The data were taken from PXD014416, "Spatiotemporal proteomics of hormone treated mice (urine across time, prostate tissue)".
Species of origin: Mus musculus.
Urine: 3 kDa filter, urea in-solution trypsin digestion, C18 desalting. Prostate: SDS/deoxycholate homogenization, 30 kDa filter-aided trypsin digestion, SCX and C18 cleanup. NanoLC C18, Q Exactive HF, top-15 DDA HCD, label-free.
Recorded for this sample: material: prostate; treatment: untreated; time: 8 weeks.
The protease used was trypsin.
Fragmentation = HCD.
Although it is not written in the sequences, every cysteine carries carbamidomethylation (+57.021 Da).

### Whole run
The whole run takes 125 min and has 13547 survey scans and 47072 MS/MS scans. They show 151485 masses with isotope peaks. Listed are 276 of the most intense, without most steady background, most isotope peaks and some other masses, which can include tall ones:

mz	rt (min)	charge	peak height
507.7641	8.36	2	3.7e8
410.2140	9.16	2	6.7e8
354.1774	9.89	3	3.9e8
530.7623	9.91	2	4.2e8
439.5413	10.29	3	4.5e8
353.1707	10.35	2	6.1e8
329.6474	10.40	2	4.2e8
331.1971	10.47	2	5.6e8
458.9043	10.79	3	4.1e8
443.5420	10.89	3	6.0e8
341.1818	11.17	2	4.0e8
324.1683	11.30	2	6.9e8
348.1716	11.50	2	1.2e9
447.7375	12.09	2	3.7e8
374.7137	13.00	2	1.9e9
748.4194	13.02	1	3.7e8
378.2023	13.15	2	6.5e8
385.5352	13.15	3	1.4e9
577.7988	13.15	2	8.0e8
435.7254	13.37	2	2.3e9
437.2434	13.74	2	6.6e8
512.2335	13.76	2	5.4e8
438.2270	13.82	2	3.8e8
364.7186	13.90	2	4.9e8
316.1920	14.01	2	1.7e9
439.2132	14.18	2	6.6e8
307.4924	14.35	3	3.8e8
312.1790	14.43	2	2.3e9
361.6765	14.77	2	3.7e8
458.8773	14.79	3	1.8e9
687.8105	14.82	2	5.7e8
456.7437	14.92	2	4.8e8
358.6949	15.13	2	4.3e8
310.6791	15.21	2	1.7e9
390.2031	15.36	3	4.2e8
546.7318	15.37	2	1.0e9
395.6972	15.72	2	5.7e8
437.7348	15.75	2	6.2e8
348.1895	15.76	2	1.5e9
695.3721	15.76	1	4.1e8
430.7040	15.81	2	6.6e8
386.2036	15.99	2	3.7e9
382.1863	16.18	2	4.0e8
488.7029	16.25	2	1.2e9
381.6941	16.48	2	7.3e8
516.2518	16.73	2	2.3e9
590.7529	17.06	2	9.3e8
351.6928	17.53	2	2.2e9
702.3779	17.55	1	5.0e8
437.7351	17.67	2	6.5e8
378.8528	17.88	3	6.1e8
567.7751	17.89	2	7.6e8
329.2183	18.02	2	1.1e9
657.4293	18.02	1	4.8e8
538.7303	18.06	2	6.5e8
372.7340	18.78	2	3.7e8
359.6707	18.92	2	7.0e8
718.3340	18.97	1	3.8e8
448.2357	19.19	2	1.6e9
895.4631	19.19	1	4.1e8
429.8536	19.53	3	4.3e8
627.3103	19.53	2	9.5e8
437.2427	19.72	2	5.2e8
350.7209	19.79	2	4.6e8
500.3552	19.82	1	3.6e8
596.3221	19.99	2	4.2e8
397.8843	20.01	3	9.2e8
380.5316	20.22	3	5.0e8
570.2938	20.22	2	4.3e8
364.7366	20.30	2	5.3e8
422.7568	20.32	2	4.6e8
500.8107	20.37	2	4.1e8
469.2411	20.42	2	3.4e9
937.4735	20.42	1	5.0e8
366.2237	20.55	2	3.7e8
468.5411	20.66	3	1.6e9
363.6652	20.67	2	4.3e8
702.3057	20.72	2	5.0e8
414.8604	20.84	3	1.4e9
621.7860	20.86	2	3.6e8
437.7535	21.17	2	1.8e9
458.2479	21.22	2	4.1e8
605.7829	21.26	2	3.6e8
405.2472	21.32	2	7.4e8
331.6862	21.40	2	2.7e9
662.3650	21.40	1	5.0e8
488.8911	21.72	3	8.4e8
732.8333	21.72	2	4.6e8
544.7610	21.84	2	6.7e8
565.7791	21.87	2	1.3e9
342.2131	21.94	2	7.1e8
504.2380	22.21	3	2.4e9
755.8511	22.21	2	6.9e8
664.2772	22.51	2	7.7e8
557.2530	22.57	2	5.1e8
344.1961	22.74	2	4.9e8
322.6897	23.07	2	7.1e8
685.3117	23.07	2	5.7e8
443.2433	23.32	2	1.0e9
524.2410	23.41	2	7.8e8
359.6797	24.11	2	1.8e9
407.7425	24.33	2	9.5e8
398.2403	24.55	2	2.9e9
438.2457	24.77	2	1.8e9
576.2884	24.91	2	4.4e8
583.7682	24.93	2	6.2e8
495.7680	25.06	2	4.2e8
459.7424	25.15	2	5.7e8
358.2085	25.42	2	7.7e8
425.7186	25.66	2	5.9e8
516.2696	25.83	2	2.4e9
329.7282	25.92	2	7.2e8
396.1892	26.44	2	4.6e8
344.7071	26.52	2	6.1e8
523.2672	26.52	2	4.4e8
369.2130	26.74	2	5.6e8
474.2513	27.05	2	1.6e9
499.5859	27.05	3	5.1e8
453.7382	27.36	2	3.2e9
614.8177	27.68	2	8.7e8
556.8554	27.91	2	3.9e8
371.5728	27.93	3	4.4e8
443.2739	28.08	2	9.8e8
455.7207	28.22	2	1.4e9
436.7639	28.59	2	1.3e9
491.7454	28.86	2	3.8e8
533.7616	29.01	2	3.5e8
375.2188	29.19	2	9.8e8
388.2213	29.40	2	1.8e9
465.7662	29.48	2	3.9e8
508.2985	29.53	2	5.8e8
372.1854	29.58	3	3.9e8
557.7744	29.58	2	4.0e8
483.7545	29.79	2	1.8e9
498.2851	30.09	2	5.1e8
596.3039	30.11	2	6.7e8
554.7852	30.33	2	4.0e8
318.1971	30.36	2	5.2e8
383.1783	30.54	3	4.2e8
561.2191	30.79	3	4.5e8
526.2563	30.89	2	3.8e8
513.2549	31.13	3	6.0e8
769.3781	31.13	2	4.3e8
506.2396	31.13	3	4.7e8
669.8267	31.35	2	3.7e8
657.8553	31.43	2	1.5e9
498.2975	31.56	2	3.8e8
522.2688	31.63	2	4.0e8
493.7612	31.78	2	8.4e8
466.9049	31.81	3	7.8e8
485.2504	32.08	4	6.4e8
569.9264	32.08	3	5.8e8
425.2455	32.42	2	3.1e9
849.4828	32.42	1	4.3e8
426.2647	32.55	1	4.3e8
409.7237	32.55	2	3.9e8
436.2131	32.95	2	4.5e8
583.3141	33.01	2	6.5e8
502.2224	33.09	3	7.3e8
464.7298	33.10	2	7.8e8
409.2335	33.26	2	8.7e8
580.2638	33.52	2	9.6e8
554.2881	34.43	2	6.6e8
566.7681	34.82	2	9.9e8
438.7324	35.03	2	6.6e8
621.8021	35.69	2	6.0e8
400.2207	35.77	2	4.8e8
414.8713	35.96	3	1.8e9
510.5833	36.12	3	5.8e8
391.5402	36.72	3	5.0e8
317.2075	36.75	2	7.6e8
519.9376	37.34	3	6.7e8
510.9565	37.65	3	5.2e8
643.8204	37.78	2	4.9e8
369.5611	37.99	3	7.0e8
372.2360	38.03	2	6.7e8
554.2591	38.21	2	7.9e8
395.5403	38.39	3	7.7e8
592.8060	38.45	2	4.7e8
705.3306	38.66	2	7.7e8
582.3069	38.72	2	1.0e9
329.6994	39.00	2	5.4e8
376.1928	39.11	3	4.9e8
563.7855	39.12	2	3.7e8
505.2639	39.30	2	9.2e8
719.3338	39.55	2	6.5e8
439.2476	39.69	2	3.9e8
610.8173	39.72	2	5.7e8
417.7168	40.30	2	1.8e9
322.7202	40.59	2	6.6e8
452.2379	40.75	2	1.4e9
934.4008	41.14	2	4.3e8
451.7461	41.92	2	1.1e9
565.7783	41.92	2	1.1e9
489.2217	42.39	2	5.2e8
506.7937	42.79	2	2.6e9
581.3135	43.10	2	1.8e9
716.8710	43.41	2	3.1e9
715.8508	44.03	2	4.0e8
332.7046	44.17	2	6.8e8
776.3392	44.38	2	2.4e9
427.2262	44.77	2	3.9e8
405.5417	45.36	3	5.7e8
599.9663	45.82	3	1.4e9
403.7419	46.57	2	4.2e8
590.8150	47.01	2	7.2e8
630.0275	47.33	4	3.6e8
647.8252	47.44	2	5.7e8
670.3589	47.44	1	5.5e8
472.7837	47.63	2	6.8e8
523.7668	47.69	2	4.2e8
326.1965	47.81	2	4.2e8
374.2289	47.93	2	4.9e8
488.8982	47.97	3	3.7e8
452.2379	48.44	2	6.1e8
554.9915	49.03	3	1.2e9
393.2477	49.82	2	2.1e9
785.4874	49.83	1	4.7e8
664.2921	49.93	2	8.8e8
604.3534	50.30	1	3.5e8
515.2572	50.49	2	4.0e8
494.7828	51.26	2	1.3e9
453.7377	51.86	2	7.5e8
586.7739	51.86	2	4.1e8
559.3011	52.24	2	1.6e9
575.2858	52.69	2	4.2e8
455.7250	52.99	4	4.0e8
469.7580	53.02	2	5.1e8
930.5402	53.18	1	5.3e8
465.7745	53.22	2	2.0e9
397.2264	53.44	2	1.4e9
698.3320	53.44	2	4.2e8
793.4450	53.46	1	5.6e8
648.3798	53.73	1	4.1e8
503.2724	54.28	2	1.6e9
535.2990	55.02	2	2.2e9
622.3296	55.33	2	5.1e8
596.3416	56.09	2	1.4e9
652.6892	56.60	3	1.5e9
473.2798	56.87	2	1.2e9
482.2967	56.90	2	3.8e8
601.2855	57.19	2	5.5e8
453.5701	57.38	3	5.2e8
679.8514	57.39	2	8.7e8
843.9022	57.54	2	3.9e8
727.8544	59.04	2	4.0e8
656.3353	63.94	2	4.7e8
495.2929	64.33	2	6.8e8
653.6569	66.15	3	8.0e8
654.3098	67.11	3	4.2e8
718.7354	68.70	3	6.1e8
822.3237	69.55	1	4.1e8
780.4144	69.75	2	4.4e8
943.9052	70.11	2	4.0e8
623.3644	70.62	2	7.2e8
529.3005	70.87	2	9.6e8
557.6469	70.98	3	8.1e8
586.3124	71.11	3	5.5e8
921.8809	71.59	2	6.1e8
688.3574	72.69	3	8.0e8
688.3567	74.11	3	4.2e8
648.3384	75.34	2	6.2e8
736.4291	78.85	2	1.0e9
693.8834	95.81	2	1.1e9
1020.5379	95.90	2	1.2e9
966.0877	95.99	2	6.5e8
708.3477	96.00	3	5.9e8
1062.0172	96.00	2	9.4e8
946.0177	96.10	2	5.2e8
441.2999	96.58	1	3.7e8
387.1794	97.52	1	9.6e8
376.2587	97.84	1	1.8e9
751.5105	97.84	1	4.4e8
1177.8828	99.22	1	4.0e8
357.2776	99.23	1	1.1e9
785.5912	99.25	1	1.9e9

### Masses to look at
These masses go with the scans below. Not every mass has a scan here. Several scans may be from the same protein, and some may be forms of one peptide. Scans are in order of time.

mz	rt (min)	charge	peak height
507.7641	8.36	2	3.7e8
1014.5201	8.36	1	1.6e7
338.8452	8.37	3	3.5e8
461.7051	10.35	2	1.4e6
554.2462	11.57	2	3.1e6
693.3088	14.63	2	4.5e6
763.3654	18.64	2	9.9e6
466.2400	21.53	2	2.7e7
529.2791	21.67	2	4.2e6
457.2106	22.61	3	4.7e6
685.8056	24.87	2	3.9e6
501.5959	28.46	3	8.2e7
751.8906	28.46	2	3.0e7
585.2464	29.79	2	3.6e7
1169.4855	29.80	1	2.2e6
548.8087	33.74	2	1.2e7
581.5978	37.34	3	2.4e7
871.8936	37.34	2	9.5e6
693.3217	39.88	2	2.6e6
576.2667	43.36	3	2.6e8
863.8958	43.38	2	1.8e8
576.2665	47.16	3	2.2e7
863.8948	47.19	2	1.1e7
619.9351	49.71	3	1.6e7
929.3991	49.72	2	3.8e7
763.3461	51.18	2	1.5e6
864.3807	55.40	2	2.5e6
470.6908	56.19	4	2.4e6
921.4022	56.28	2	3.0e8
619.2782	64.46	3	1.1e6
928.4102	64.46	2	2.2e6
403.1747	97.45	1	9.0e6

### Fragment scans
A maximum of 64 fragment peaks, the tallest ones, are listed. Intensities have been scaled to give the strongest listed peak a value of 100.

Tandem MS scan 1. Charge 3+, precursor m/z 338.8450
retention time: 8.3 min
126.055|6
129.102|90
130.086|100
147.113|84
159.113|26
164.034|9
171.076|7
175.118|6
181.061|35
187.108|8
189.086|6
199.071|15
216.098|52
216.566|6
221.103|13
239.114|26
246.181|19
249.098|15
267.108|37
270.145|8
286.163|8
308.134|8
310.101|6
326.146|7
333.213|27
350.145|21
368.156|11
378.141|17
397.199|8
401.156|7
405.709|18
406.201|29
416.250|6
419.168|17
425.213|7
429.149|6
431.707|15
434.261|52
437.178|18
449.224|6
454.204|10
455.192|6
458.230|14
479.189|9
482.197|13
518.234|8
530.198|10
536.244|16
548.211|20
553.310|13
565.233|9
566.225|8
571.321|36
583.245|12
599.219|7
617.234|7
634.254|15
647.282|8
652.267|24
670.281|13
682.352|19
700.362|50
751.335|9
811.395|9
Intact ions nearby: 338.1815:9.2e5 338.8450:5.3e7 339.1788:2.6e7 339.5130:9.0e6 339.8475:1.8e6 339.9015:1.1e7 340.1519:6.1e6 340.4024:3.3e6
Assigned peaks: y1-H2O at 129.102 | y1-NH3 at 130.086 | y1 at 147.113 | a2 at 159.113 | TS-H2O internal at 171.076 | b2 at 187.108 | TS internal at 189.086 | SQ internal at 216.098 | HT-H2O internal at 221.103 | HT internal at 239.114 | y2 at 246.181 | EH-H2O internal at 249.098 | EH internal at 267.108 | y5^2+ at 286.163 | HTS-H2O internal at 308.134 | HTS internal at 326.146 | y3 at 333.213 | EHT-H2O internal at 350.145 | EHT internal at 368.156 | y7-H2O^2+ at 405.709 | y7-NH3^2+ at 406.201 | y4-H2O at 416.250 | HTSV internal at 425.213 | y4 at 434.261 | y8-H2O^2+ at 449.224 | EHTS internal at 455.192 | y8^2+ at 458.230 | SQEH internal at 482.197 | y5-H2O at 553.310 | y5 at 571.321 | y6-H2O at 682.352 | y6 at 700.362 | b7-H2O at 751.335 | y7-NH3 at 811.395
Putative peptide: VSQEHTSVK
Match confidence: secure
Competing matches: none in contention
Source protein: Semenoclotin (Q62216)

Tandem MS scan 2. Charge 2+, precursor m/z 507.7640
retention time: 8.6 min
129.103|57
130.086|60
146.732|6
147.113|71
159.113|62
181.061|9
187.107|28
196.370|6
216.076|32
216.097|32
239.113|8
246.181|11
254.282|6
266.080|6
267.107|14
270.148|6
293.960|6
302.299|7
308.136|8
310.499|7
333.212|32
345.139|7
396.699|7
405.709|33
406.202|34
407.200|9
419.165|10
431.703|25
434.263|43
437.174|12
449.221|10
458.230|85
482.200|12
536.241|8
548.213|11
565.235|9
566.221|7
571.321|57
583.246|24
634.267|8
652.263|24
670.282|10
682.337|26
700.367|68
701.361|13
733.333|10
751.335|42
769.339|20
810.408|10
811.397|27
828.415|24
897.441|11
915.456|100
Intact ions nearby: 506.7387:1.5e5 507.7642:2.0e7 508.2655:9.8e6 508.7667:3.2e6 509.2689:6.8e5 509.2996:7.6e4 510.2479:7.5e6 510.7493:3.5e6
Same neutral mass as scan 1, at another charge and at about the same time. Shared peaks include that scan's b2, y1, y2, y3, y4, y5, y6 and y8^2+.
Assigned peaks: y1-H2O at 129.103 | y1-NH3 at 130.086 | y1 at 147.113 | a2 at 159.113 | b2 at 187.107 | SQ internal at 216.097 | HT internal at 239.113 | y2 at 246.181 | EH internal at 267.107 | y3 at 333.212 | SQE internal at 345.139 | y7-H2O^2+ at 405.709 | y7-NH3^2+ at 406.202 | y4 at 434.263 | y8-H2O^2+ at 449.221 | y8^2+ at 458.230 | SQEH internal at 482.200 | y5 at 571.321 | y6 at 700.367 | b7-H2O at 751.335 | b7 at 769.339 | y7-H2O at 810.408 | y7-NH3 at 811.397 | y7 at 828.415 | y8-H2O at 897.441 | y8 at 915.456
Putative peptide: VSQEHTSVK
Match confidence: secure
Competing matches: none in contention
Source protein: Semenoclotin (Q62216)

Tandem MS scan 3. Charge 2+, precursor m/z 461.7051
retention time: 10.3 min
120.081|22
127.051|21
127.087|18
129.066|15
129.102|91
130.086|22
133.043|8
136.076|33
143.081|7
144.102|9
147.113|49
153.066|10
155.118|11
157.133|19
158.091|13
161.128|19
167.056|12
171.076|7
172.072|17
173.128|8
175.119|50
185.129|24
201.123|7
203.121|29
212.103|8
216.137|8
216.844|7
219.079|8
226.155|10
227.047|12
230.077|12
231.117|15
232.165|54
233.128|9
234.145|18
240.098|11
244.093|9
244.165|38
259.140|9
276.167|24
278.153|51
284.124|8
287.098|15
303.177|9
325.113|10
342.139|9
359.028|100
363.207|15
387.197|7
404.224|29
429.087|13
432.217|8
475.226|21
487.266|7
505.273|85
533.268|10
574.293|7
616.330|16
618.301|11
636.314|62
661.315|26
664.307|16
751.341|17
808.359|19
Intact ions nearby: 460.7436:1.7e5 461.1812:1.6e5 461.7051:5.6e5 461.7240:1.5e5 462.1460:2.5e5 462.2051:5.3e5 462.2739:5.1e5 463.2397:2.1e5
Assigned peaks: y1-NH3 at 158.091 | b3 at 172.072 | y1 at 175.119 | GGD internal at 230.077 | y2-NH3 at 259.140 | y2 at 276.167 | b4 at 287.098 | y3-NH3 at 387.197 | y3 at 404.224 | y4-H2O at 487.266 | y4 at 505.273 | y5-H2O at 618.301 | y5 at 636.314 | y6 at 751.341 | y7 at 808.359
Putative peptide: GGGDMTQTR
Match confidence: secure
Competing matches: none in contention
Source protein: Semenoclotin (Q62216)

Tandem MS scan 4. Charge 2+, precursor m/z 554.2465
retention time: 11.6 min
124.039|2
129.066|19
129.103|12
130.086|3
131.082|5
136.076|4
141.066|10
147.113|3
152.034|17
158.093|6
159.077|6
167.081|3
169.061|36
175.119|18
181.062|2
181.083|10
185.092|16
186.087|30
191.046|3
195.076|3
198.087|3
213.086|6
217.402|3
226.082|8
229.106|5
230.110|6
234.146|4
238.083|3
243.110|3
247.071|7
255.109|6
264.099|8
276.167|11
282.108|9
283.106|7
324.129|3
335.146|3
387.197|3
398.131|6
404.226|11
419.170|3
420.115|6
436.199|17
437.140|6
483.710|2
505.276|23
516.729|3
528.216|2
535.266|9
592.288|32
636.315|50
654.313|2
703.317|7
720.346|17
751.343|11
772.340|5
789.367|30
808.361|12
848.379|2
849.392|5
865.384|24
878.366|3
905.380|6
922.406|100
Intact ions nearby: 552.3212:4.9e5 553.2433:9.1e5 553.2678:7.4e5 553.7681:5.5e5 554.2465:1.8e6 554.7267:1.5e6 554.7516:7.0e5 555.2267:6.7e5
Compared with scan 3, the neutral mass is about 185.08 Da heavier. Shared peaks include scan 3's y1, y2, y3, y4, y5, y6 and y7.
Assigned peaks: a2 at 158.093 | b2-NH3 at 169.061 | y1 at 175.119 | b2 at 186.087 | b3-NH3 at 226.082 | b3 at 243.110 | y2 at 276.167 | b4-NH3 at 283.106 | y3-NH3 at 387.197 | y3 at 404.226 | y4 at 505.276 | y10-H2O^2+ at 516.729 | y5 at 636.315 | y6 at 751.343 | y7 at 808.361 | y8 at 865.384 | y9-NH3 at 905.380 | y9 at 922.406
Putative peptide: GQGGGDMTQTR
Match confidence: secure
Competing matches: none in contention
Source protein: Semenoclotin (Q62216)

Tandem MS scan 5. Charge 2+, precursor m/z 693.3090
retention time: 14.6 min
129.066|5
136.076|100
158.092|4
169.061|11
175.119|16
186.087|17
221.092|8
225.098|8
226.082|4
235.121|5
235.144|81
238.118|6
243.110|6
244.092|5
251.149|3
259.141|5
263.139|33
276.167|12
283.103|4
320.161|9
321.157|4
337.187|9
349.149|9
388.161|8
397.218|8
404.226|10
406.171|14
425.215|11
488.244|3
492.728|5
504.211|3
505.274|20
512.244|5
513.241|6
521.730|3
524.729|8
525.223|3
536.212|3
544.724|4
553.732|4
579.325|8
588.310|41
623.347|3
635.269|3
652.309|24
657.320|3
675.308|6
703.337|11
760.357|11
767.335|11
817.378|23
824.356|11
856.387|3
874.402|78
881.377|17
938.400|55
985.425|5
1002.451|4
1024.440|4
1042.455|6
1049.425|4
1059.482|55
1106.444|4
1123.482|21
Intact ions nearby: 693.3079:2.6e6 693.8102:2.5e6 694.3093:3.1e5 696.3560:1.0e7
Against scan 4, the neutral mass is about 278.12 Da heavier. Shared peaks include that scan's y1, y2, y3 and y4.
Assigned peaks: Imm-Y at 136.076 | y1-NH3 at 158.092 | y1 at 175.119 | GQ internal at 186.087 | YG internal at 221.092 | a2 at 235.144 | GQG internal at 243.110 | y2-NH3 at 259.141 | b2 at 263.139 | y2 at 276.167 | b3 at 320.161 | YGQ internal at 349.149 | y3 at 404.226 | YGQG internal at 406.171 | y4-NH3 at 488.244 | y4 at 505.274 | y10-H2O^2+ at 524.729 | y10-NH3^2+ at 525.223 | y11-NH3^2+ at 553.732 | y5-CH4SO at 588.310 | y5 at 652.309 | y6-CH4SO at 703.337 | y7-CH4SO at 760.357 | y6 at 767.335 | y8-CH4SO at 817.378 | y7 at 824.356 | y9-CH4SO at 874.402 | y8 at 881.377 | y9 at 938.400 | y10-NH3 at 1049.425 | y11-CH4SO at 1059.482 | y11-NH3 at 1106.444 | y11 at 1123.482
Putative peptide: VYGQGGGDM[+15.9949]TQTR
Match confidence: secure
Competing matches: none in contention
Source protein: Semenoclotin (Q62216)

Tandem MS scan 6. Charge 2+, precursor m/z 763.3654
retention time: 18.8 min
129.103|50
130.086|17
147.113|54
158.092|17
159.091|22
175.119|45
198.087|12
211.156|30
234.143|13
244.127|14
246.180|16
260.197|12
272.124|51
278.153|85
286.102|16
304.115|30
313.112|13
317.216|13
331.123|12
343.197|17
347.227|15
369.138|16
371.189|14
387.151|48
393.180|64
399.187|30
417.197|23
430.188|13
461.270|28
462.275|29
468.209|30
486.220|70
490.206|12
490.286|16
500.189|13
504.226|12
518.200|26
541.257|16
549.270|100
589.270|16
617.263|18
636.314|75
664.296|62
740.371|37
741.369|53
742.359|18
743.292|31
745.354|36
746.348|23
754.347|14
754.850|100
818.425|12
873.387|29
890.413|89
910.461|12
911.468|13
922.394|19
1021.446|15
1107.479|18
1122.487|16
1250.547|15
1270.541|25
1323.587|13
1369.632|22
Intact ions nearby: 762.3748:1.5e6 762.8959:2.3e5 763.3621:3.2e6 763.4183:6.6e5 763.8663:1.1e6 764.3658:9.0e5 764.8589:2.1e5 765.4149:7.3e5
Compared with scan 4, this peptide measures about 418.24 Da heavier. Shared peaks include that scan's y1, y5 and y9.
Assigned peaks: y1-NH3 at 158.092 | y1 at 175.119 | b12-NH3^2+ at 617.263 | y5 at 636.314 | precursor-H2O^2+ at 754.347 | precursor-NH3^2+ at 754.850 | b9-NH3 at 873.387 | b9 at 890.413 | y9 at 922.394 | b10 at 1021.446 | y11 at 1107.479 | b11 at 1122.487 | b12 at 1250.547 | y12 at 1270.541 | y13 at 1369.632
Putative peptide: RVYGQGGGDMTQTR
Match confidence: secure
Competing matches: none in contention
Source protein: Semenoclotin (Q62216)

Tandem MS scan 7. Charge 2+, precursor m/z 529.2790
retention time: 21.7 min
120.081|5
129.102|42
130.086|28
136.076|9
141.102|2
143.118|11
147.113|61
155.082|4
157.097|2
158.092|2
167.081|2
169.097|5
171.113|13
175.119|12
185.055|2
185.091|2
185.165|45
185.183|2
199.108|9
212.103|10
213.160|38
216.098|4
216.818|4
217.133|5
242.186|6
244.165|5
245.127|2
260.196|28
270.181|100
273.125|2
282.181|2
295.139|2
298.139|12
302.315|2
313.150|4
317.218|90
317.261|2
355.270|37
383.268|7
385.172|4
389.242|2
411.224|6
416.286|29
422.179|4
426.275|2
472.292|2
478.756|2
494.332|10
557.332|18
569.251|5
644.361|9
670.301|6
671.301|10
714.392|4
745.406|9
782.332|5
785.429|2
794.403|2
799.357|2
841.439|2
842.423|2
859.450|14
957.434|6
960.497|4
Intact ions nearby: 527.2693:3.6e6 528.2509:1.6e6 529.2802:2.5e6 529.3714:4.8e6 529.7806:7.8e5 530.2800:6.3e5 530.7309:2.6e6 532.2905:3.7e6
Assigned peaks: y1-H2O at 129.102 | y1-NH3 at 130.086 | y1 at 147.113 | a2 at 171.113 | b2 at 199.108 | y2-H2O at 242.186 | y2 at 260.196 | b3-H2O at 295.139 | PAE internal at 298.139 | b3 at 313.150 | SPAE internal at 385.172 | y3 at 389.242 | PAEL internal at 411.224 | y9^2+ at 478.756 | y5 at 557.332 | y6 at 644.361 | y7 at 745.406 | y8-H2O at 841.439 | y8-NH3 at 842.423 | y8 at 859.450
Putative peptide: TPNTSPAELK
Match confidence: secure
Competing matches: none in contention
Source protein: Vitamin D-binding protein (Gc, P21614)

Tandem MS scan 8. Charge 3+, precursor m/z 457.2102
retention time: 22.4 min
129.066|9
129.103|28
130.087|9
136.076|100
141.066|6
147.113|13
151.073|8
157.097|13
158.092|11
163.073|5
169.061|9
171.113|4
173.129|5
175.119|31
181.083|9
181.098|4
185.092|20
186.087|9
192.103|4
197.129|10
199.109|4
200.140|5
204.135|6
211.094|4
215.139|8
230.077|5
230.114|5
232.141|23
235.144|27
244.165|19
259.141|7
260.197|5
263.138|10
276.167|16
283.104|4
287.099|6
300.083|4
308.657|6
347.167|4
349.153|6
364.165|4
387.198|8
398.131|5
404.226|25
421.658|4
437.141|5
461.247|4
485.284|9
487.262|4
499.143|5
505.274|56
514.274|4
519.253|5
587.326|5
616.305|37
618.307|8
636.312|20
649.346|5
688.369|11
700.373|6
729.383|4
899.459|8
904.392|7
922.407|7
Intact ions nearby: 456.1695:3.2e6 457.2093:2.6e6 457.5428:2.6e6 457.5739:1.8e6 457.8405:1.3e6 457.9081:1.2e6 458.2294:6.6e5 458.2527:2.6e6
Compared with scan 5, this peptide measures about 15.99 Da lighter. The peaks in common include that scan's b2, y1, y2, y3 and y4. Shifted by that mass: that scan's y5 to 636.312, y9 to 922.407.
Assigned peaks: Imm-Y at 136.076 | y1-NH3 at 158.092 | y1 at 175.119 | GQ internal at 186.087 | GGD internal at 230.077 | TQ internal at 230.114 | a2 at 235.144 | y2-NH3 at 259.141 | b2 at 263.138 | y2 at 276.167 | GGGD internal at 287.099 | YGQ internal at 349.153 | y3-NH3 at 387.198 | y3 at 404.226 | y4-H2O at 487.262 | y4 at 505.274 | y5-H2O at 618.307 | y5 at 636.312 | y9-H2O at 904.392 | y9 at 922.407
Putative peptide: VYGQGGGDMTQTR
Match confidence: secure
Competing matches: none in contention
Source protein: Semenoclotin (Q62216)

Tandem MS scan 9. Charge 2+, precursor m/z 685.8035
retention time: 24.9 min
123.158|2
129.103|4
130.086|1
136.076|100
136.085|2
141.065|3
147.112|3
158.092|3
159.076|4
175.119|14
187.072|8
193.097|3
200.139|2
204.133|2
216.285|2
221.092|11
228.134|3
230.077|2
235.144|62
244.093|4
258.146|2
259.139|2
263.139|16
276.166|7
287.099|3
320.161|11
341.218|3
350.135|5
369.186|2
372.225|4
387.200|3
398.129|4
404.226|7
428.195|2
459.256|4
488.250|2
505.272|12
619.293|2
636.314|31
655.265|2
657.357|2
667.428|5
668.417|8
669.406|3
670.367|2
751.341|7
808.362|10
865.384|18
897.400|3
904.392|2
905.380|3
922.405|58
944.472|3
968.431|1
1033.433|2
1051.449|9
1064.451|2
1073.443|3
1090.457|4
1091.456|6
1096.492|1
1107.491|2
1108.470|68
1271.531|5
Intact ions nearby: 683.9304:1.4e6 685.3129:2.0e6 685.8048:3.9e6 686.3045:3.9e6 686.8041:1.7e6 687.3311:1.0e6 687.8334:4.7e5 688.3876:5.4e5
Relative to scan 8, the neutral mass is about 0.98 Da heavier. Recurring here: that scan's b2, y1, y2, y3, y4, y5 and y9.
Assigned peaks: Imm-Y at 136.076 | y1-NH3 at 158.092 | GQ[+0.9840]-CO internal at 159.076 | y1 at 175.119 | GQ[+0.9840] internal at 187.072 | YG-CO internal at 193.097 | YG internal at 221.092 | GGD internal at 230.077 | a2 at 235.144 | GQ[+0.9840]G internal at 244.093 | y2-NH3 at 259.139 | b2 at 263.139 | y2 at 276.166 | GGGD internal at 287.099 | b3 at 320.161 | YGQ[+0.9840] internal at 350.135 | y3-NH3 at 387.200 | y3 at 404.226 | y4-NH3 at 488.250 | y4 at 505.272 | y5-NH3 at 619.293 | y5 at 636.314 | y6 at 751.341 | y7 at 808.362 | y8 at 865.384 | y9-H2O at 904.392 | y9-NH3 at 905.380 | y9 at 922.405 | y10-H2O at 1033.433 | y10 at 1051.449 | y11-H2O at 1090.457 | y11 at 1108.470 | y12 at 1271.531
Putative peptide: VYGQ[+0.9840]GGGDMTQTR
Match confidence: secure
Competing matches: none in contention
Source protein: Semenoclotin (Q62216)

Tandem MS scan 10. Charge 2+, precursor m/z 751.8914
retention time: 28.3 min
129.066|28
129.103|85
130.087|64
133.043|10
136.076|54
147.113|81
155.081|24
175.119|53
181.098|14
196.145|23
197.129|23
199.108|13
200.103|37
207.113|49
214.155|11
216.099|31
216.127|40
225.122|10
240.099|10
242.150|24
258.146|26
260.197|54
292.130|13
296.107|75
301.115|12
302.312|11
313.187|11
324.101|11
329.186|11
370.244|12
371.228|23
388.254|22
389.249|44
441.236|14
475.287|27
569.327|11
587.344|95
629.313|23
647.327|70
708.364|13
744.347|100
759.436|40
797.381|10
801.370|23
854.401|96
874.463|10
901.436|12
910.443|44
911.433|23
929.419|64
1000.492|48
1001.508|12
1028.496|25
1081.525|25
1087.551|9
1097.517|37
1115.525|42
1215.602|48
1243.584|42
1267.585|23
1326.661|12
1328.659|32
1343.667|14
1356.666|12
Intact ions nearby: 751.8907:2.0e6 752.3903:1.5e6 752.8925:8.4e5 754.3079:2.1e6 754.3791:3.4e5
Assigned peaks: b2 at 129.066 | y1-H2O at 129.103 | y1-NH3 at 130.087 | Imm-C(cam) at 133.043 | y1 at 147.113 | b3 at 200.103 | y2 at 260.197 | N[+0.9840]GQ internal at 301.115 | b4 at 313.187 | y3-H2O at 370.244 | y3-NH3 at 371.228 | y3 at 388.254 | y4 at 475.287 | b6 at 629.313 | b7 at 744.347 | y7 at 759.436 | b8 at 801.370 | y8 at 874.463 | a9 at 901.436 | b9 at 929.419 | b10 at 1028.496 | b11-H2O at 1097.517 | b11 at 1115.525 | b12 at 1243.584 | b13 at 1356.666
Putative peptide: GAALCRN[+0.9840]GQVSQLK
Match confidence: secure
Competing matches: none in contention
Source protein: Semenoclotin (Q62216)

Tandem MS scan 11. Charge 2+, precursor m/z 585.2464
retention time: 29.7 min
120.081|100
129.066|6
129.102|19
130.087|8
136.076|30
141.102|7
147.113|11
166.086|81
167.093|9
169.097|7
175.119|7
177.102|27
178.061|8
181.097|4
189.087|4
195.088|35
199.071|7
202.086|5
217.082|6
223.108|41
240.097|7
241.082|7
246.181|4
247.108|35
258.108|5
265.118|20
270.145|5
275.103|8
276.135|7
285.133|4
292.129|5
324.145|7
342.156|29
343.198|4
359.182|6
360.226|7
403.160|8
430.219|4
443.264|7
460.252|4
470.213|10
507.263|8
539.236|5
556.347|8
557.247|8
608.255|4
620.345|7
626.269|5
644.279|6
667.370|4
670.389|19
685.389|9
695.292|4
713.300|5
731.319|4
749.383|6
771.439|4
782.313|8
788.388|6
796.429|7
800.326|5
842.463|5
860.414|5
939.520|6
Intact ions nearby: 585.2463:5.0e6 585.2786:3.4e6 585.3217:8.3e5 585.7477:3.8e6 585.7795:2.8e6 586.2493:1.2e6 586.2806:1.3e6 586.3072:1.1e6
Assigned peaks: Imm-F at 120.081 | y1 at 166.086 | a2 at 167.093 | SE-CO internal at 189.087 | b2 at 195.088 | SE-H2O internal at 199.071 | SE internal at 217.082 | y2 at 223.108 | FQ internal at 276.135 | HF internal at 285.133 | b3-H2O at 324.145 | b3 at 342.156 | b4 at 470.213 | b5-H2O at 539.236 | b5 at 557.247 | b6-H2O at 626.269 | b6 at 644.279 | b7-H2O at 713.300 | b8-H2O at 800.326
Putative peptide: GHFQSSSSEGF
Match confidence: secure
Competing matches: none in contention
Source protein: Semenoclotin (Q62216)

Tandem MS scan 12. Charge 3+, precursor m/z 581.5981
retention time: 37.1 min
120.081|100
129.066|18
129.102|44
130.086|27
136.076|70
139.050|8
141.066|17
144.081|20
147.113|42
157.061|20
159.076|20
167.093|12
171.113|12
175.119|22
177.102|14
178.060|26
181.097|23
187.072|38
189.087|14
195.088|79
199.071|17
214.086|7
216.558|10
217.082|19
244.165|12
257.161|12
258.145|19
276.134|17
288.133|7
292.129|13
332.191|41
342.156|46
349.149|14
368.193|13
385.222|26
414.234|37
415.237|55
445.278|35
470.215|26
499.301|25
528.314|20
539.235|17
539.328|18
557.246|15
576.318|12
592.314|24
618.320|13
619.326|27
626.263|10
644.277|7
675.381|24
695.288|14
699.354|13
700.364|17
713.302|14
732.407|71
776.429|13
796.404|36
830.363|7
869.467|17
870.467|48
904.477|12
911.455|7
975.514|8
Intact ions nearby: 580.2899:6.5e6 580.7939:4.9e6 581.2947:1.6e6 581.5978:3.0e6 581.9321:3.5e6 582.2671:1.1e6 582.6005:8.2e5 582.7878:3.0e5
Against scan 11, the neutral mass is about 573.29 Da heavier. Recurring here: scan 11's b2, b3, b4, b5 and b6. Shifted by that mass: scan 11's y2 to 796.404 (y7 here).
Assigned peaks: Imm-F at 120.081 | y1-H2O at 129.102 | y1-NH3 at 130.086 | y1 at 147.113 | a2 at 167.093 | b2 at 195.088 | y2-H2O at 257.161 | y2-NH3 at 258.145 | y3 at 332.191 | b3 at 342.156 | y4 at 445.278 | b4 at 470.215 | y5-CH4SO at 528.314 | b5-H2O at 539.235 | b5 at 557.246 | y5 at 592.314 | b6-H2O at 626.263 | b6 at 644.277 | y6-CH4SO at 675.381 | b7-H2O at 713.302 | y7-CH4SO at 732.407 | y7 at 796.404
Putative peptide: GHFQSSSSEGFM[+15.9949]LGQK
Match confidence: secure
Competing matches: none in contention
Source protein: Semenoclotin (Q62216)

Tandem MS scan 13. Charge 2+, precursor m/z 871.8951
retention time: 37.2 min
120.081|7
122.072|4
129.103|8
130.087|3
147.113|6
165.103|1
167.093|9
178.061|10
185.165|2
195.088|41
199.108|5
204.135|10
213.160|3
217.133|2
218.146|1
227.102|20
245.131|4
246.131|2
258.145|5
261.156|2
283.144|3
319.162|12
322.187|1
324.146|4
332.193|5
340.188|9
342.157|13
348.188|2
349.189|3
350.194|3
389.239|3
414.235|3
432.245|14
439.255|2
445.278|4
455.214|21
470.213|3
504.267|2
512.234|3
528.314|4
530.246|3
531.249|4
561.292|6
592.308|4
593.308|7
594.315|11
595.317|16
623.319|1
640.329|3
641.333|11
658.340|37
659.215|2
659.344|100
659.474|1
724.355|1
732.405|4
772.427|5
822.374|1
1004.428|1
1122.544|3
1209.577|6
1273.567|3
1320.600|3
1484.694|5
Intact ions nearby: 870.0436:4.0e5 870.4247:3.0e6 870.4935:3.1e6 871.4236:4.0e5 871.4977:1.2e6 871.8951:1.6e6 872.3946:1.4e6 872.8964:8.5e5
Same neutral mass as scan 12, at another charge and at about the same time. Recurring here: scan 12's b2, b3, b4, y1, y3, y4 and y5.
Assigned peaks: Imm-F at 120.081 | y1-H2O at 129.103 | y1-NH3 at 130.087 | y1 at 147.113 | a2 at 167.093 | b2 at 195.088 | y2-NH3 at 258.145 | b3-H2O at 324.146 | y3 at 332.193 | b3 at 342.157 | y4 at 445.278 | b4 at 470.213 | y5-CH4SO at 528.314 | y5 at 592.308 | y7-CH4SO at 732.405 | y11-CH4SO at 1122.544 | y12-CH4SO at 1209.577 | y12 at 1273.567 | y14-CH4SO at 1484.694
Putative peptide: GHFQSSSSEGFM[+15.9949]LGQK
Match confidence: probable
Competing matches: none in contention
Source protein: Semenoclotin (Q62216)

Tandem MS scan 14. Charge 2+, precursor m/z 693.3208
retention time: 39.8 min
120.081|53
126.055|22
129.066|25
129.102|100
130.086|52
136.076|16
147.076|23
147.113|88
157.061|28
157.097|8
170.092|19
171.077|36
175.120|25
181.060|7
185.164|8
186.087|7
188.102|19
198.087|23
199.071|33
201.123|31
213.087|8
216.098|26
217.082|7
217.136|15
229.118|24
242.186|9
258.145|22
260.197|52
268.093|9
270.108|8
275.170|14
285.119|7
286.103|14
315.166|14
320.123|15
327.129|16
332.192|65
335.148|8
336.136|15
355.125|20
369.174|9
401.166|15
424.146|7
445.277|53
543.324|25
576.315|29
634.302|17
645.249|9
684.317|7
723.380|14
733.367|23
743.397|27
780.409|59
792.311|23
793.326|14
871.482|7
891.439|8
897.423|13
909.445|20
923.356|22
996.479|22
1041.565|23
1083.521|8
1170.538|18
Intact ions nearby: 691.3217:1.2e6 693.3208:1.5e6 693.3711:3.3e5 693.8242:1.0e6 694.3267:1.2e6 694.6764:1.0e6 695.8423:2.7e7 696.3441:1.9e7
Relative to scan 12, the neutral mass is about 357.15 Da lighter. The peaks in common include scan 12's y1, y3 and y4.
Assigned peaks: Imm-F at 120.081 | y1-H2O at 129.102 | y1-NH3 at 130.086 | y1 at 147.113 | GQ internal at 186.087 | a2 at 188.102 | b2-H2O at 198.087 | b2-NH3 at 199.071 | b2 at 216.098 | SE internal at 217.082 | y2-NH3 at 258.145 | y2 at 275.170 | b3-H2O at 285.119 | b3-NH3 at 286.103 | y3-NH3 at 315.166 | y3 at 332.192 | GFM internal at 336.136 | y4 at 445.277 | y5 at 576.315 | b7-H2O at 645.249 | precursor-H2O^2+ at 684.317 | y6 at 723.380 | y7 at 780.409 | b8-H2O at 792.311 | y8-H2O at 891.439 | y8 at 909.445 | b9-H2O at 923.356 | y9 at 996.479 | y10 at 1083.521 | y11 at 1170.538
Putative peptide: QSSSSEGFMLGQK
Match confidence: secure
Competing matches: none in contention
Source protein: Semenoclotin (Q62216)

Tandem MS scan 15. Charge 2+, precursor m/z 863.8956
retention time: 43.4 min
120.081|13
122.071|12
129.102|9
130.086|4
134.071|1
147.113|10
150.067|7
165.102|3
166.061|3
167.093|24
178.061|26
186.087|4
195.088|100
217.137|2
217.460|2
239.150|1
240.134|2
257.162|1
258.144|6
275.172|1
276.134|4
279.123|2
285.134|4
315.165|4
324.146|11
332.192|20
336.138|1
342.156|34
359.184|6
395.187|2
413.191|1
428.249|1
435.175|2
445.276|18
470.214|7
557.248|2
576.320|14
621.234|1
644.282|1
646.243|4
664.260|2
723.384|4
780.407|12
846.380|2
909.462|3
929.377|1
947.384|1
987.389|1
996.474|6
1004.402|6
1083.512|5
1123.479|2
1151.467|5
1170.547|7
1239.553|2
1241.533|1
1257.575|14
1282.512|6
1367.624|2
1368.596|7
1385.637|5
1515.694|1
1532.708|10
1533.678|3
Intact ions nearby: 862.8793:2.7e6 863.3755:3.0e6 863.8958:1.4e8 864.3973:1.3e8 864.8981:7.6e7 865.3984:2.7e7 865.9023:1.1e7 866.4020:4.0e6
Compared with scan 12, this peptide measures about 16.00 Da lighter. Recurring here: scan 12's b2, b3, b4, b5, b6, y1, y3 and y4. Moved by the same mass: scan 12's y5 to 576.320, y7 to 780.407.
Assigned peaks: Imm-F at 120.081 | y1-H2O at 129.102 | y1-NH3 at 130.086 | y1 at 147.113 | a2 at 167.093 | GQ internal at 186.087 | b2 at 195.088 | y2-H2O at 257.162 | y2-NH3 at 258.144 | y2 at 275.172 | FQ internal at 276.134 | HF internal at 285.134 | y3-NH3 at 315.165 | b3-H2O at 324.146 | y3 at 332.192 | GFM internal at 336.138 | b3 at 342.156 | HFQ internal at 413.191 | y4-NH3 at 428.249 | y4 at 445.276 | b4 at 470.214 | b5 at 557.248 | y5 at 576.320 | b6 at 644.282 | y6 at 723.384 | y7 at 780.407 | b9-H2O at 929.377 | b9 at 947.384 | b10-NH3 at 987.389 | y9 at 996.474 | b10 at 1004.402 | y10 at 1083.512 | a11 at 1123.479 | b11 at 1151.467 | y11 at 1170.547 | y12-H2O at 1239.553 | y12 at 1257.575 | b12 at 1282.512 | y13-H2O at 1367.624 | y13-NH3 at 1368.596 | y13 at 1385.637 | y14 at 1532.708
Putative peptide: GHFQSSSSEGFMLGQK
Match confidence: secure
Competing matches: none in contention
Source protein: Semenoclotin (Q62216)

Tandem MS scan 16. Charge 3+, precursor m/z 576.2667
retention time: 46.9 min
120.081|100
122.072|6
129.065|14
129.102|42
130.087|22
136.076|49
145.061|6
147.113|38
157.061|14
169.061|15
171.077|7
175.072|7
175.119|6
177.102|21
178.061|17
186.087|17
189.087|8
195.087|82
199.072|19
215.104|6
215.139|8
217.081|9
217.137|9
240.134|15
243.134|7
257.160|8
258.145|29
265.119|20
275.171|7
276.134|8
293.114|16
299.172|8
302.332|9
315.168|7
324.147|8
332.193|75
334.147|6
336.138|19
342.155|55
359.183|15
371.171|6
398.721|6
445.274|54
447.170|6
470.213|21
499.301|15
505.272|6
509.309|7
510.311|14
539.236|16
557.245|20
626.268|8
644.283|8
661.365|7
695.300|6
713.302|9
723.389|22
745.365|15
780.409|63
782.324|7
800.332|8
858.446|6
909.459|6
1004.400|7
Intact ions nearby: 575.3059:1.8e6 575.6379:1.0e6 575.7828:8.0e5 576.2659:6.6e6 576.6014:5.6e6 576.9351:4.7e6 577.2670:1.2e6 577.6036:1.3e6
The same neutral mass as scan 15, in a different charge state, but 3 min later. The peaks in common include that scan's b6, b10, y1, y2, y3, y4, y6 and y7.
Assigned peaks: Imm-F at 120.081 | y1-H2O at 129.102 | y1-NH3 at 130.087 | y1 at 147.113 | SS-H2O internal at 157.061 | SS internal at 175.072 | GQ internal at 186.087 | SE-CO internal at 189.087 | b2 at 195.087 | SE-H2O internal at 199.072 | SE internal at 217.081 | y2-H2O at 257.160 | y2-NH3 at 258.145 | y2 at 275.171 | FQ internal at 276.134 | LGQ internal at 299.172 | y3-NH3 at 315.168 | b3-H2O at 324.147 | y3 at 332.193 | GFM internal at 336.138 | b3 at 342.155 | y4 at 445.274 | b4 at 470.213 | b5-H2O at 539.236 | b5 at 557.245 | b6-H2O at 626.268 | b6 at 644.283 | b7-H2O at 713.302 | y6 at 723.389 | y7 at 780.409 | b15-NH3^2+ at 782.324 | b8-H2O at 800.332 | y8 at 909.459 | b10 at 1004.400
Putative peptide: GHFQSSSSEGFMLGQK
Match confidence: secure
Competing matches: none in contention
Source protein: Semenoclotin (Q62216)

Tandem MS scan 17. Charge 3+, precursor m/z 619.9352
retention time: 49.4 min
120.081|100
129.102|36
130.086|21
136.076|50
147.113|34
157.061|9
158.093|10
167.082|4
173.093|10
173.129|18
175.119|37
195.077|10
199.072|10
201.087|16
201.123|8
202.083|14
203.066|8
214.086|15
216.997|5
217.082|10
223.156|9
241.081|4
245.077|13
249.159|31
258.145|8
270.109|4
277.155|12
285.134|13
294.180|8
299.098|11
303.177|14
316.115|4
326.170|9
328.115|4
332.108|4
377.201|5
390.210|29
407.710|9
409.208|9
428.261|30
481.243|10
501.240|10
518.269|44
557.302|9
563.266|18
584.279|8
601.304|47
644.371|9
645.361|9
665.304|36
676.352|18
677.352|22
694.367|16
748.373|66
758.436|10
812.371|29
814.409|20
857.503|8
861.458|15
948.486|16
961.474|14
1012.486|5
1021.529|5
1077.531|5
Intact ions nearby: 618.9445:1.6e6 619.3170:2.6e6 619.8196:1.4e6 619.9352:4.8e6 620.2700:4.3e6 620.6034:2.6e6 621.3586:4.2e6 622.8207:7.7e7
Assigned peaks: Imm-F at 120.081 | y1-NH3 at 158.093 | y1 at 175.119 | b3 at 202.083 | b4-H2O at 299.098 | y2 at 303.177 | DEA internal at 316.115 | SDE internal at 332.108 | y3 at 390.210 | y4-NH3 at 501.240 | y4 at 518.269 | y5-CH4SO at 601.304 | y5 at 665.304 | y6-CH4SO at 748.373 | y6 at 812.371 | y7-CH4SO at 861.458 | y8-CH4SO at 948.486 | y8 at 1012.486 | y9-CH4SO at 1077.531
Putative peptide: GGSDEAAEESLFM[+15.9949]QSQR
Match confidence: secure
Competing matches: none in contention
Source protein: Semenoclotin (Q62216)

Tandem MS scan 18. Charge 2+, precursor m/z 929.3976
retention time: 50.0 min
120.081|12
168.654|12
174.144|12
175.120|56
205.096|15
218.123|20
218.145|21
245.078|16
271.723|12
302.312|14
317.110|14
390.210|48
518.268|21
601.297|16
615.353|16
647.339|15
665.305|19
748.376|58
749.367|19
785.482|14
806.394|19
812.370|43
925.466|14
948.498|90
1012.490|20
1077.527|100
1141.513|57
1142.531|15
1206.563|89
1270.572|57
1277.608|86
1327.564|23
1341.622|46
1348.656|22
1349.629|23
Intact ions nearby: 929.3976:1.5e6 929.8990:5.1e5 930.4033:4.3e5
The same neutral mass as scan 17, in a different charge state. Shared peaks include scan 17's y1, y3, y4, y5, y6 and y8.
Assigned peaks: Imm-F at 120.081 | y1 at 175.120 | b4 at 317.110 | y3 at 390.210 | y4 at 518.268 | y5 at 665.305 | y6-CH4SO at 748.376 | y6 at 812.370 | y7 at 925.466 | y8-CH4SO at 948.498 | y8 at 1012.490 | y10 at 1270.572 | y11-CH4SO at 1277.608 | y11 at 1341.622 | y12-CH4SO at 1348.656
Putative peptide: GGSDEAAEESLFM[+15.9949]QSQR
Match confidence: secure
Competing matches: none in contention
Source protein: Semenoclotin (Q62216)

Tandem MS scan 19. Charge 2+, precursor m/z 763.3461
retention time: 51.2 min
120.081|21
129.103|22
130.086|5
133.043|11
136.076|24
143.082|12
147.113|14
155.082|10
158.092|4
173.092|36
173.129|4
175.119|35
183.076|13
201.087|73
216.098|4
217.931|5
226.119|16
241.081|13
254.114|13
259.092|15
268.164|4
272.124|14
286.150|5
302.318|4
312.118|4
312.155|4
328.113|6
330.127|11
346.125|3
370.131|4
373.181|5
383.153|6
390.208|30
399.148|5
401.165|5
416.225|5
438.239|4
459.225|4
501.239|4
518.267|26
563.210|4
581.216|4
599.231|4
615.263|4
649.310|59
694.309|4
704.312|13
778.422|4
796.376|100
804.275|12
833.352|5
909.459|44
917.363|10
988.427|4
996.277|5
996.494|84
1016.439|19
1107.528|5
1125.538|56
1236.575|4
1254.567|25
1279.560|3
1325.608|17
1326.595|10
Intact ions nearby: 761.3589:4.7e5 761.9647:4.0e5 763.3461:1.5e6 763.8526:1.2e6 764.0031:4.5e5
Against scan 18, the neutral mass is about 332.10 Da lighter. The peaks in common include that scan's y1, y3 and y4.
Assigned peaks: Imm-F at 120.081 | AA internal at 143.082 | y1-NH3 at 158.092 | a2 at 173.092 | y1 at 175.119 | b2-H2O at 183.076 | b2 at 201.087 | QS internal at 216.098 | EE-H2O internal at 241.081 | b3-H2O at 254.114 | EE internal at 259.092 | b3 at 272.124 | y2-NH3 at 286.150 | AEE-H2O internal at 312.118 | EES-H2O internal at 328.113 | AEE internal at 330.127 | EES internal at 346.125 | y3-NH3 at 373.181 | b4-H2O at 383.153 | y3 at 390.208 | b4 at 401.165 | y4-NH3 at 501.239 | y4 at 518.267 | b6-H2O at 599.231 | y5 at 649.310 | y6 at 796.376 | y7 at 909.459 | y8 at 996.494 | y9-H2O at 1107.528 | y9 at 1125.538 | y10-H2O at 1236.575 | y10 at 1254.567 | y11 at 1325.608
Putative peptide: EAAEESLFMQSQR
Match confidence: secure
Competing matches: none in contention
Source protein: Semenoclotin (Q62216)

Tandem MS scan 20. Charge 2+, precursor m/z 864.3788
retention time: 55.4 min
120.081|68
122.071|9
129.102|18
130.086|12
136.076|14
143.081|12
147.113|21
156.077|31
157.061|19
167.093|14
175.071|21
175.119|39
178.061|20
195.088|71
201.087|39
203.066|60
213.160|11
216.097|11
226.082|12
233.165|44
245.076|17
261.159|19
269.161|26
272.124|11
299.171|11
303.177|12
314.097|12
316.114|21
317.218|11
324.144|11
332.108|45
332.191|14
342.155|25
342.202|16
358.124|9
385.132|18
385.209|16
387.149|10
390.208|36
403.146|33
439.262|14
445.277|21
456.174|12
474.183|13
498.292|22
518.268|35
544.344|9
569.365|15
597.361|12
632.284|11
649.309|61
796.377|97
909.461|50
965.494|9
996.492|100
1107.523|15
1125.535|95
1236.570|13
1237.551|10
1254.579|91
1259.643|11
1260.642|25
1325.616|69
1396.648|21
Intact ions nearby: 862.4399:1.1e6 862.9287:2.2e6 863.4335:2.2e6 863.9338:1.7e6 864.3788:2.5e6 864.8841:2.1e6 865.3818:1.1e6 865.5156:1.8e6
Against scan 19, this peptide measures about 202.07 Da heavier. Shared peaks include that scan's y4, y5, y6, y7, y8, y9, y10 and y11. Shifted by that mass: that scan's b2 to 403.146 (b4 here), b3 to 474.183 (b5 here).
Assigned peaks: Imm-F at 120.081 | AA internal at 143.081 | a2 at 175.071 | y1 at 175.119 | EA internal at 201.087 | b2 at 203.066 | QS internal at 216.097 | LF-CO internal at 233.165 | DE internal at 245.076 | LF internal at 261.159 | EAA internal at 272.124 | y2 at 303.177 | b3-H2O at 314.097 | DEA internal at 316.114 | b3 at 332.108 | b4-H2O at 385.132 | DEAA internal at 387.149 | y3 at 390.208 | b4 at 403.146 | b5-H2O at 456.174 | b5 at 474.183 | y4 at 518.268 | y5-NH3 at 632.284 | y5 at 649.309 | y6 at 796.377 | y7 at 909.461 | y8 at 996.492 | y9-H2O at 1107.523 | y9 at 1125.535 | y10-H2O at 1236.570 | y10-NH3 at 1237.551 | y10 at 1254.579 | y11 at 1325.616 | y12 at 1396.648
Putative peptide: SDEAAEESLFMQSQR
Match confidence: secure
Competing matches: none in contention
Source protein: Semenoclotin (Q62216)

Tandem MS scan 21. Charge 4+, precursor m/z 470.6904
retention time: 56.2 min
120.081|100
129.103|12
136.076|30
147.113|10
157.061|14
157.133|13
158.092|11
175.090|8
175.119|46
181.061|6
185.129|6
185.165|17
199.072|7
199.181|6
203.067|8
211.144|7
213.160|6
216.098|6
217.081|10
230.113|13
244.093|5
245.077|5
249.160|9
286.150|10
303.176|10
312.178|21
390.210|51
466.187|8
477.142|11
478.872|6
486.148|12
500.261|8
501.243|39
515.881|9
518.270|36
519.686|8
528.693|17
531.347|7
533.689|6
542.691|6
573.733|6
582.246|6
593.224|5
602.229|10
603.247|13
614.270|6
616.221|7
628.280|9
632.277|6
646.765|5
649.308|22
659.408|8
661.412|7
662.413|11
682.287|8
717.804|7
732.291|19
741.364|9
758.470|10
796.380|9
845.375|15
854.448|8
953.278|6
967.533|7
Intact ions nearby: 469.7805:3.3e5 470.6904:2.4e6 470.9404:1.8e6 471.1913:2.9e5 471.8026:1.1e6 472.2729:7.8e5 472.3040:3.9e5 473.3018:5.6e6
Relative to scan 17, this peptide measures about 21.95 Da heavier. Shared peaks include scan 17's y1, y2, y3 and y4.
Assigned peaks: Imm-F at 120.081 | y1-NH3 at 158.092 | y1 at 175.119 | SD internal at 203.067 | QS internal at 216.098 | DE-CO internal at 217.081 | DE internal at 245.077 | y2-NH3 at 286.150 | y2 at 303.176 | y3 at 390.210 | precursor-H2O^4+ at 466.187 | y4-H2O at 500.261 | y4-NH3 at 501.243 | y4 at 518.270 | y9-NH3^2+ at 573.733 | y9^2+ at 582.246 | y5-NH3 at 632.277 | y10^2+ at 646.765 | y5 at 649.308 | y11^2+ at 682.287 | y12^2+ at 717.804 | y6 at 796.380 | b10-H2O at 953.278
Putative peptide: GGSDEAAEESLFMQSQR with a calcium ion in place of two protons (+37.947 Da) (unlocalised)
Match confidence: probable
Competing matches: none in contention
Source protein: Semenoclotin (Q62216)

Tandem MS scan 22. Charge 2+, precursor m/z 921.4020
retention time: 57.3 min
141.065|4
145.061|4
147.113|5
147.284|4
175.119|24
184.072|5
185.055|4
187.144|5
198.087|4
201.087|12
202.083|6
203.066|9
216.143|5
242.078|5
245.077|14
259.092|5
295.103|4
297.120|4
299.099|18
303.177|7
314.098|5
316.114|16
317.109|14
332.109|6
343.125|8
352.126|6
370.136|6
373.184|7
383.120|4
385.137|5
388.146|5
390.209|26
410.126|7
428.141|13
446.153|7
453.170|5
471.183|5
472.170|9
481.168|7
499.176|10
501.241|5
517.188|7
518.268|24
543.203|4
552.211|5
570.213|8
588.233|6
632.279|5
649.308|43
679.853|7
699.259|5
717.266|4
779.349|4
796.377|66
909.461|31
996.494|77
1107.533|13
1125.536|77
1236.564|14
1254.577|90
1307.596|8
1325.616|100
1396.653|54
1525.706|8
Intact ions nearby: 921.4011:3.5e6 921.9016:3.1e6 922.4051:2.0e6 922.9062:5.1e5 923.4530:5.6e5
Relative to scan 18, the neutral mass is about 15.99 Da lighter. The peaks in common include scan 18's b4, y1, y3 and y4. Shifted by that mass: scan 18's y5 to 649.308, y6 to 796.377, y7 to 909.461, y8 to 996.494, y10 to 1254.577.
Assigned peaks: GS internal at 145.061 | y1 at 175.119 | b3-H2O at 184.072 | SD-H2O internal at 185.055 | EA internal at 201.087 | b3 at 202.083 | SD internal at 203.066 | DE internal at 245.077 | EE internal at 259.092 | b4-H2O at 299.099 | y2 at 303.177 | SDE-H2O internal at 314.098 | DEA internal at 316.114 | b4 at 317.109 | SDE internal at 332.109 | y3-NH3 at 373.184 | y3 at 390.209 | b5-H2O at 428.141 | b5 at 446.153 | b6-H2O at 499.176 | y4-NH3 at 501.241 | b6 at 517.188 | y4 at 518.268 | b7-H2O at 570.213 | y5-NH3 at 632.279 | y5 at 649.308 | b8-H2O at 699.259 | b8 at 717.266 | y6-NH3 at 779.349 | y6 at 796.377 | y7 at 909.461 | y8 at 996.494 | y9-H2O at 1107.533 | y9 at 1125.536 | y10-H2O at 1236.564 | y10 at 1254.577 | y11-H2O at 1307.596 | y11 at 1325.616 | y12 at 1396.653 | y13 at 1525.706
Putative peptide: GGSDEAAEESLFMQSQR
Match confidence: secure
Competing matches: none in contention
Source protein: Semenoclotin (Q62216)

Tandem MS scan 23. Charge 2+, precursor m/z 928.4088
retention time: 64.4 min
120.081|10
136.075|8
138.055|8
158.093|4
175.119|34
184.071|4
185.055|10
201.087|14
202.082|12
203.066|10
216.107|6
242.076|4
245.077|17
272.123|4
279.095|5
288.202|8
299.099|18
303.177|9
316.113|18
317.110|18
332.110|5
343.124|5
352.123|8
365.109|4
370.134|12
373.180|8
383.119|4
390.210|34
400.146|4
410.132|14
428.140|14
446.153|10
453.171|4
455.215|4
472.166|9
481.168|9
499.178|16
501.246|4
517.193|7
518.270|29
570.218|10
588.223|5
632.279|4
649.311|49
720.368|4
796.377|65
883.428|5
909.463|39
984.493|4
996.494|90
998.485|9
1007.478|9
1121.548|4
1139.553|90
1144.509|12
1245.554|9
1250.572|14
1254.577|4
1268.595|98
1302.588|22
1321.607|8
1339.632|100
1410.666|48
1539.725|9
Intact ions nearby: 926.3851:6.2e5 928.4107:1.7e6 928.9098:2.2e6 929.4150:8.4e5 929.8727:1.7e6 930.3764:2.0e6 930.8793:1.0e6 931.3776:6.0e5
Relative to scan 22, the neutral mass is about 14.01 Da heavier. Recurring here: scan 22's y1, y2, y3, y4, y5, y6, y7 and y8. Moved by the same mass: scan 22's y9 to 1139.553, y10 to 1268.595, y11 to 1339.632, y12 to 1410.666, y13 to 1539.725.
Assigned peaks: Imm-F at 120.081 | y1-NH3 at 158.093 | y1 at 175.119 | b3-H2O at 184.071 | SD-H2O internal at 185.055 | EA internal at 201.087 | b3 at 202.082 | SD internal at 203.066 | DE internal at 245.077 | EAA internal at 272.123 | b4-H2O at 299.099 | y2 at 303.177 | DEA internal at 316.113 | b4 at 317.110 | SDE internal at 332.110 | y3-NH3 at 373.180 | y3 at 390.210 | b5-H2O at 428.140 | b5 at 446.153 | b6-H2O at 499.178 | y4-NH3 at 501.246 | b6 at 517.193 | y4 at 518.270 | b7-H2O at 570.218 | b7 at 588.223 | y5-NH3 at 632.279 | y5 at 649.311 | y6 at 796.377 | y7 at 909.463 | y8 at 996.494 | y9-H2O at 1121.548 | y9 at 1139.553 | y10 at 1268.595 | y11 at 1339.632 | y12 at 1410.666 | y13 at 1539.725
Putative peptide: GGSDEAAEE[+14.0157]SLFMQSQR
Match confidence: probable
Competing matches: none in contention
Source protein: Semenoclotin (Q62216)

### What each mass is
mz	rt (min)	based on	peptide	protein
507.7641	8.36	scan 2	VSQEHTSVK	Semenoclotin (Q62216)
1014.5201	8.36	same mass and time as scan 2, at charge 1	VSQEHTSVK	Semenoclotin (Q62216)
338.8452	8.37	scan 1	VSQEHTSVK	Semenoclotin (Q62216)
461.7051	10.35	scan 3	GGGDMTQTR	Semenoclotin (Q62216)
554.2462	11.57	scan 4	GQGGGDMTQTR	Semenoclotin (Q62216)
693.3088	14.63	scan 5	VYGQGGGDM[+15.9949]TQTR	Semenoclotin (Q62216)
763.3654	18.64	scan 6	RVYGQGGGDMTQTR	Semenoclotin (Q62216)
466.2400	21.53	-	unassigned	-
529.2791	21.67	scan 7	TPNTSPAELK	Gc
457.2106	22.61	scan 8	VYGQGGGDMTQTR	Semenoclotin (Q62216)
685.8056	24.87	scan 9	VYGQ[+0.9840]GGGDMTQTR	Semenoclotin (Q62216)
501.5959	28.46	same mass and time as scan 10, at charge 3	GAALCRN[+0.9840]GQVSQLK	Semenoclotin (Q62216)
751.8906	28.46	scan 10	GAALCRN[+0.9840]GQVSQLK	Semenoclotin (Q62216)
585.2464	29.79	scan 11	GHFQSSSSEGF	Semenoclotin (Q62216)
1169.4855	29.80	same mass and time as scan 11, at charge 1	GHFQSSSSEGF	Semenoclotin (Q62216)
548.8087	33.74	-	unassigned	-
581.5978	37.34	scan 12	GHFQSSSSEGFM[+15.9949]LGQK	Semenoclotin (Q62216)
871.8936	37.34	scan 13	GHFQSSSSEGFM[+15.9949]LGQK	Semenoclotin (Q62216)
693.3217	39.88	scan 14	QSSSSEGFMLGQK	Semenoclotin (Q62216)
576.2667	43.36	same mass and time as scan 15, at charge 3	GHFQSSSSEGFMLGQK	Semenoclotin (Q62216)
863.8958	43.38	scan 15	GHFQSSSSEGFMLGQK	Semenoclotin (Q62216)
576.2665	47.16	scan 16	GHFQSSSSEGFMLGQK	Semenoclotin (Q62216)
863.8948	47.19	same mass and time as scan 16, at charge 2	GHFQSSSSEGFMLGQK	Semenoclotin (Q62216)
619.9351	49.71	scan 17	GGSDEAAEESLFM[+15.9949]QSQR	Semenoclotin (Q62216)
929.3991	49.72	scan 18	GGSDEAAEESLFM[+15.9949]QSQR	Semenoclotin (Q62216)
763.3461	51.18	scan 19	EAAEESLFMQSQR	Semenoclotin (Q62216)
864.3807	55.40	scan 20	SDEAAEESLFMQSQR	Semenoclotin (Q62216)
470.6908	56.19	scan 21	GGSDEAAEESLFMQSQR + a calcium ion in place of two protons (+37.947 Da) (site open)	Semenoclotin (Q62216)
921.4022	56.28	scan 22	GGSDEAAEESLFMQSQR	Semenoclotin (Q62216)
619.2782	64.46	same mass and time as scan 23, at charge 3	GGSDEAAEE[+14.0157]SLFMQSQR	Semenoclotin (Q62216)
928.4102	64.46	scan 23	GGSDEAAEE[+14.0157]SLFMQSQR	Semenoclotin (Q62216)
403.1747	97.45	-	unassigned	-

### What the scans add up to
- Scans 1, 2, 3, 4, 5, 6, 8, 9, 10, 11, 12, 13, 14, 15, 16, 17, 18, 19, 20, 21, 22 and 23: 12 peptides of Semenoclotin (Q62216). These scans cover residues 29-44 and 53-106 of its 375 residues.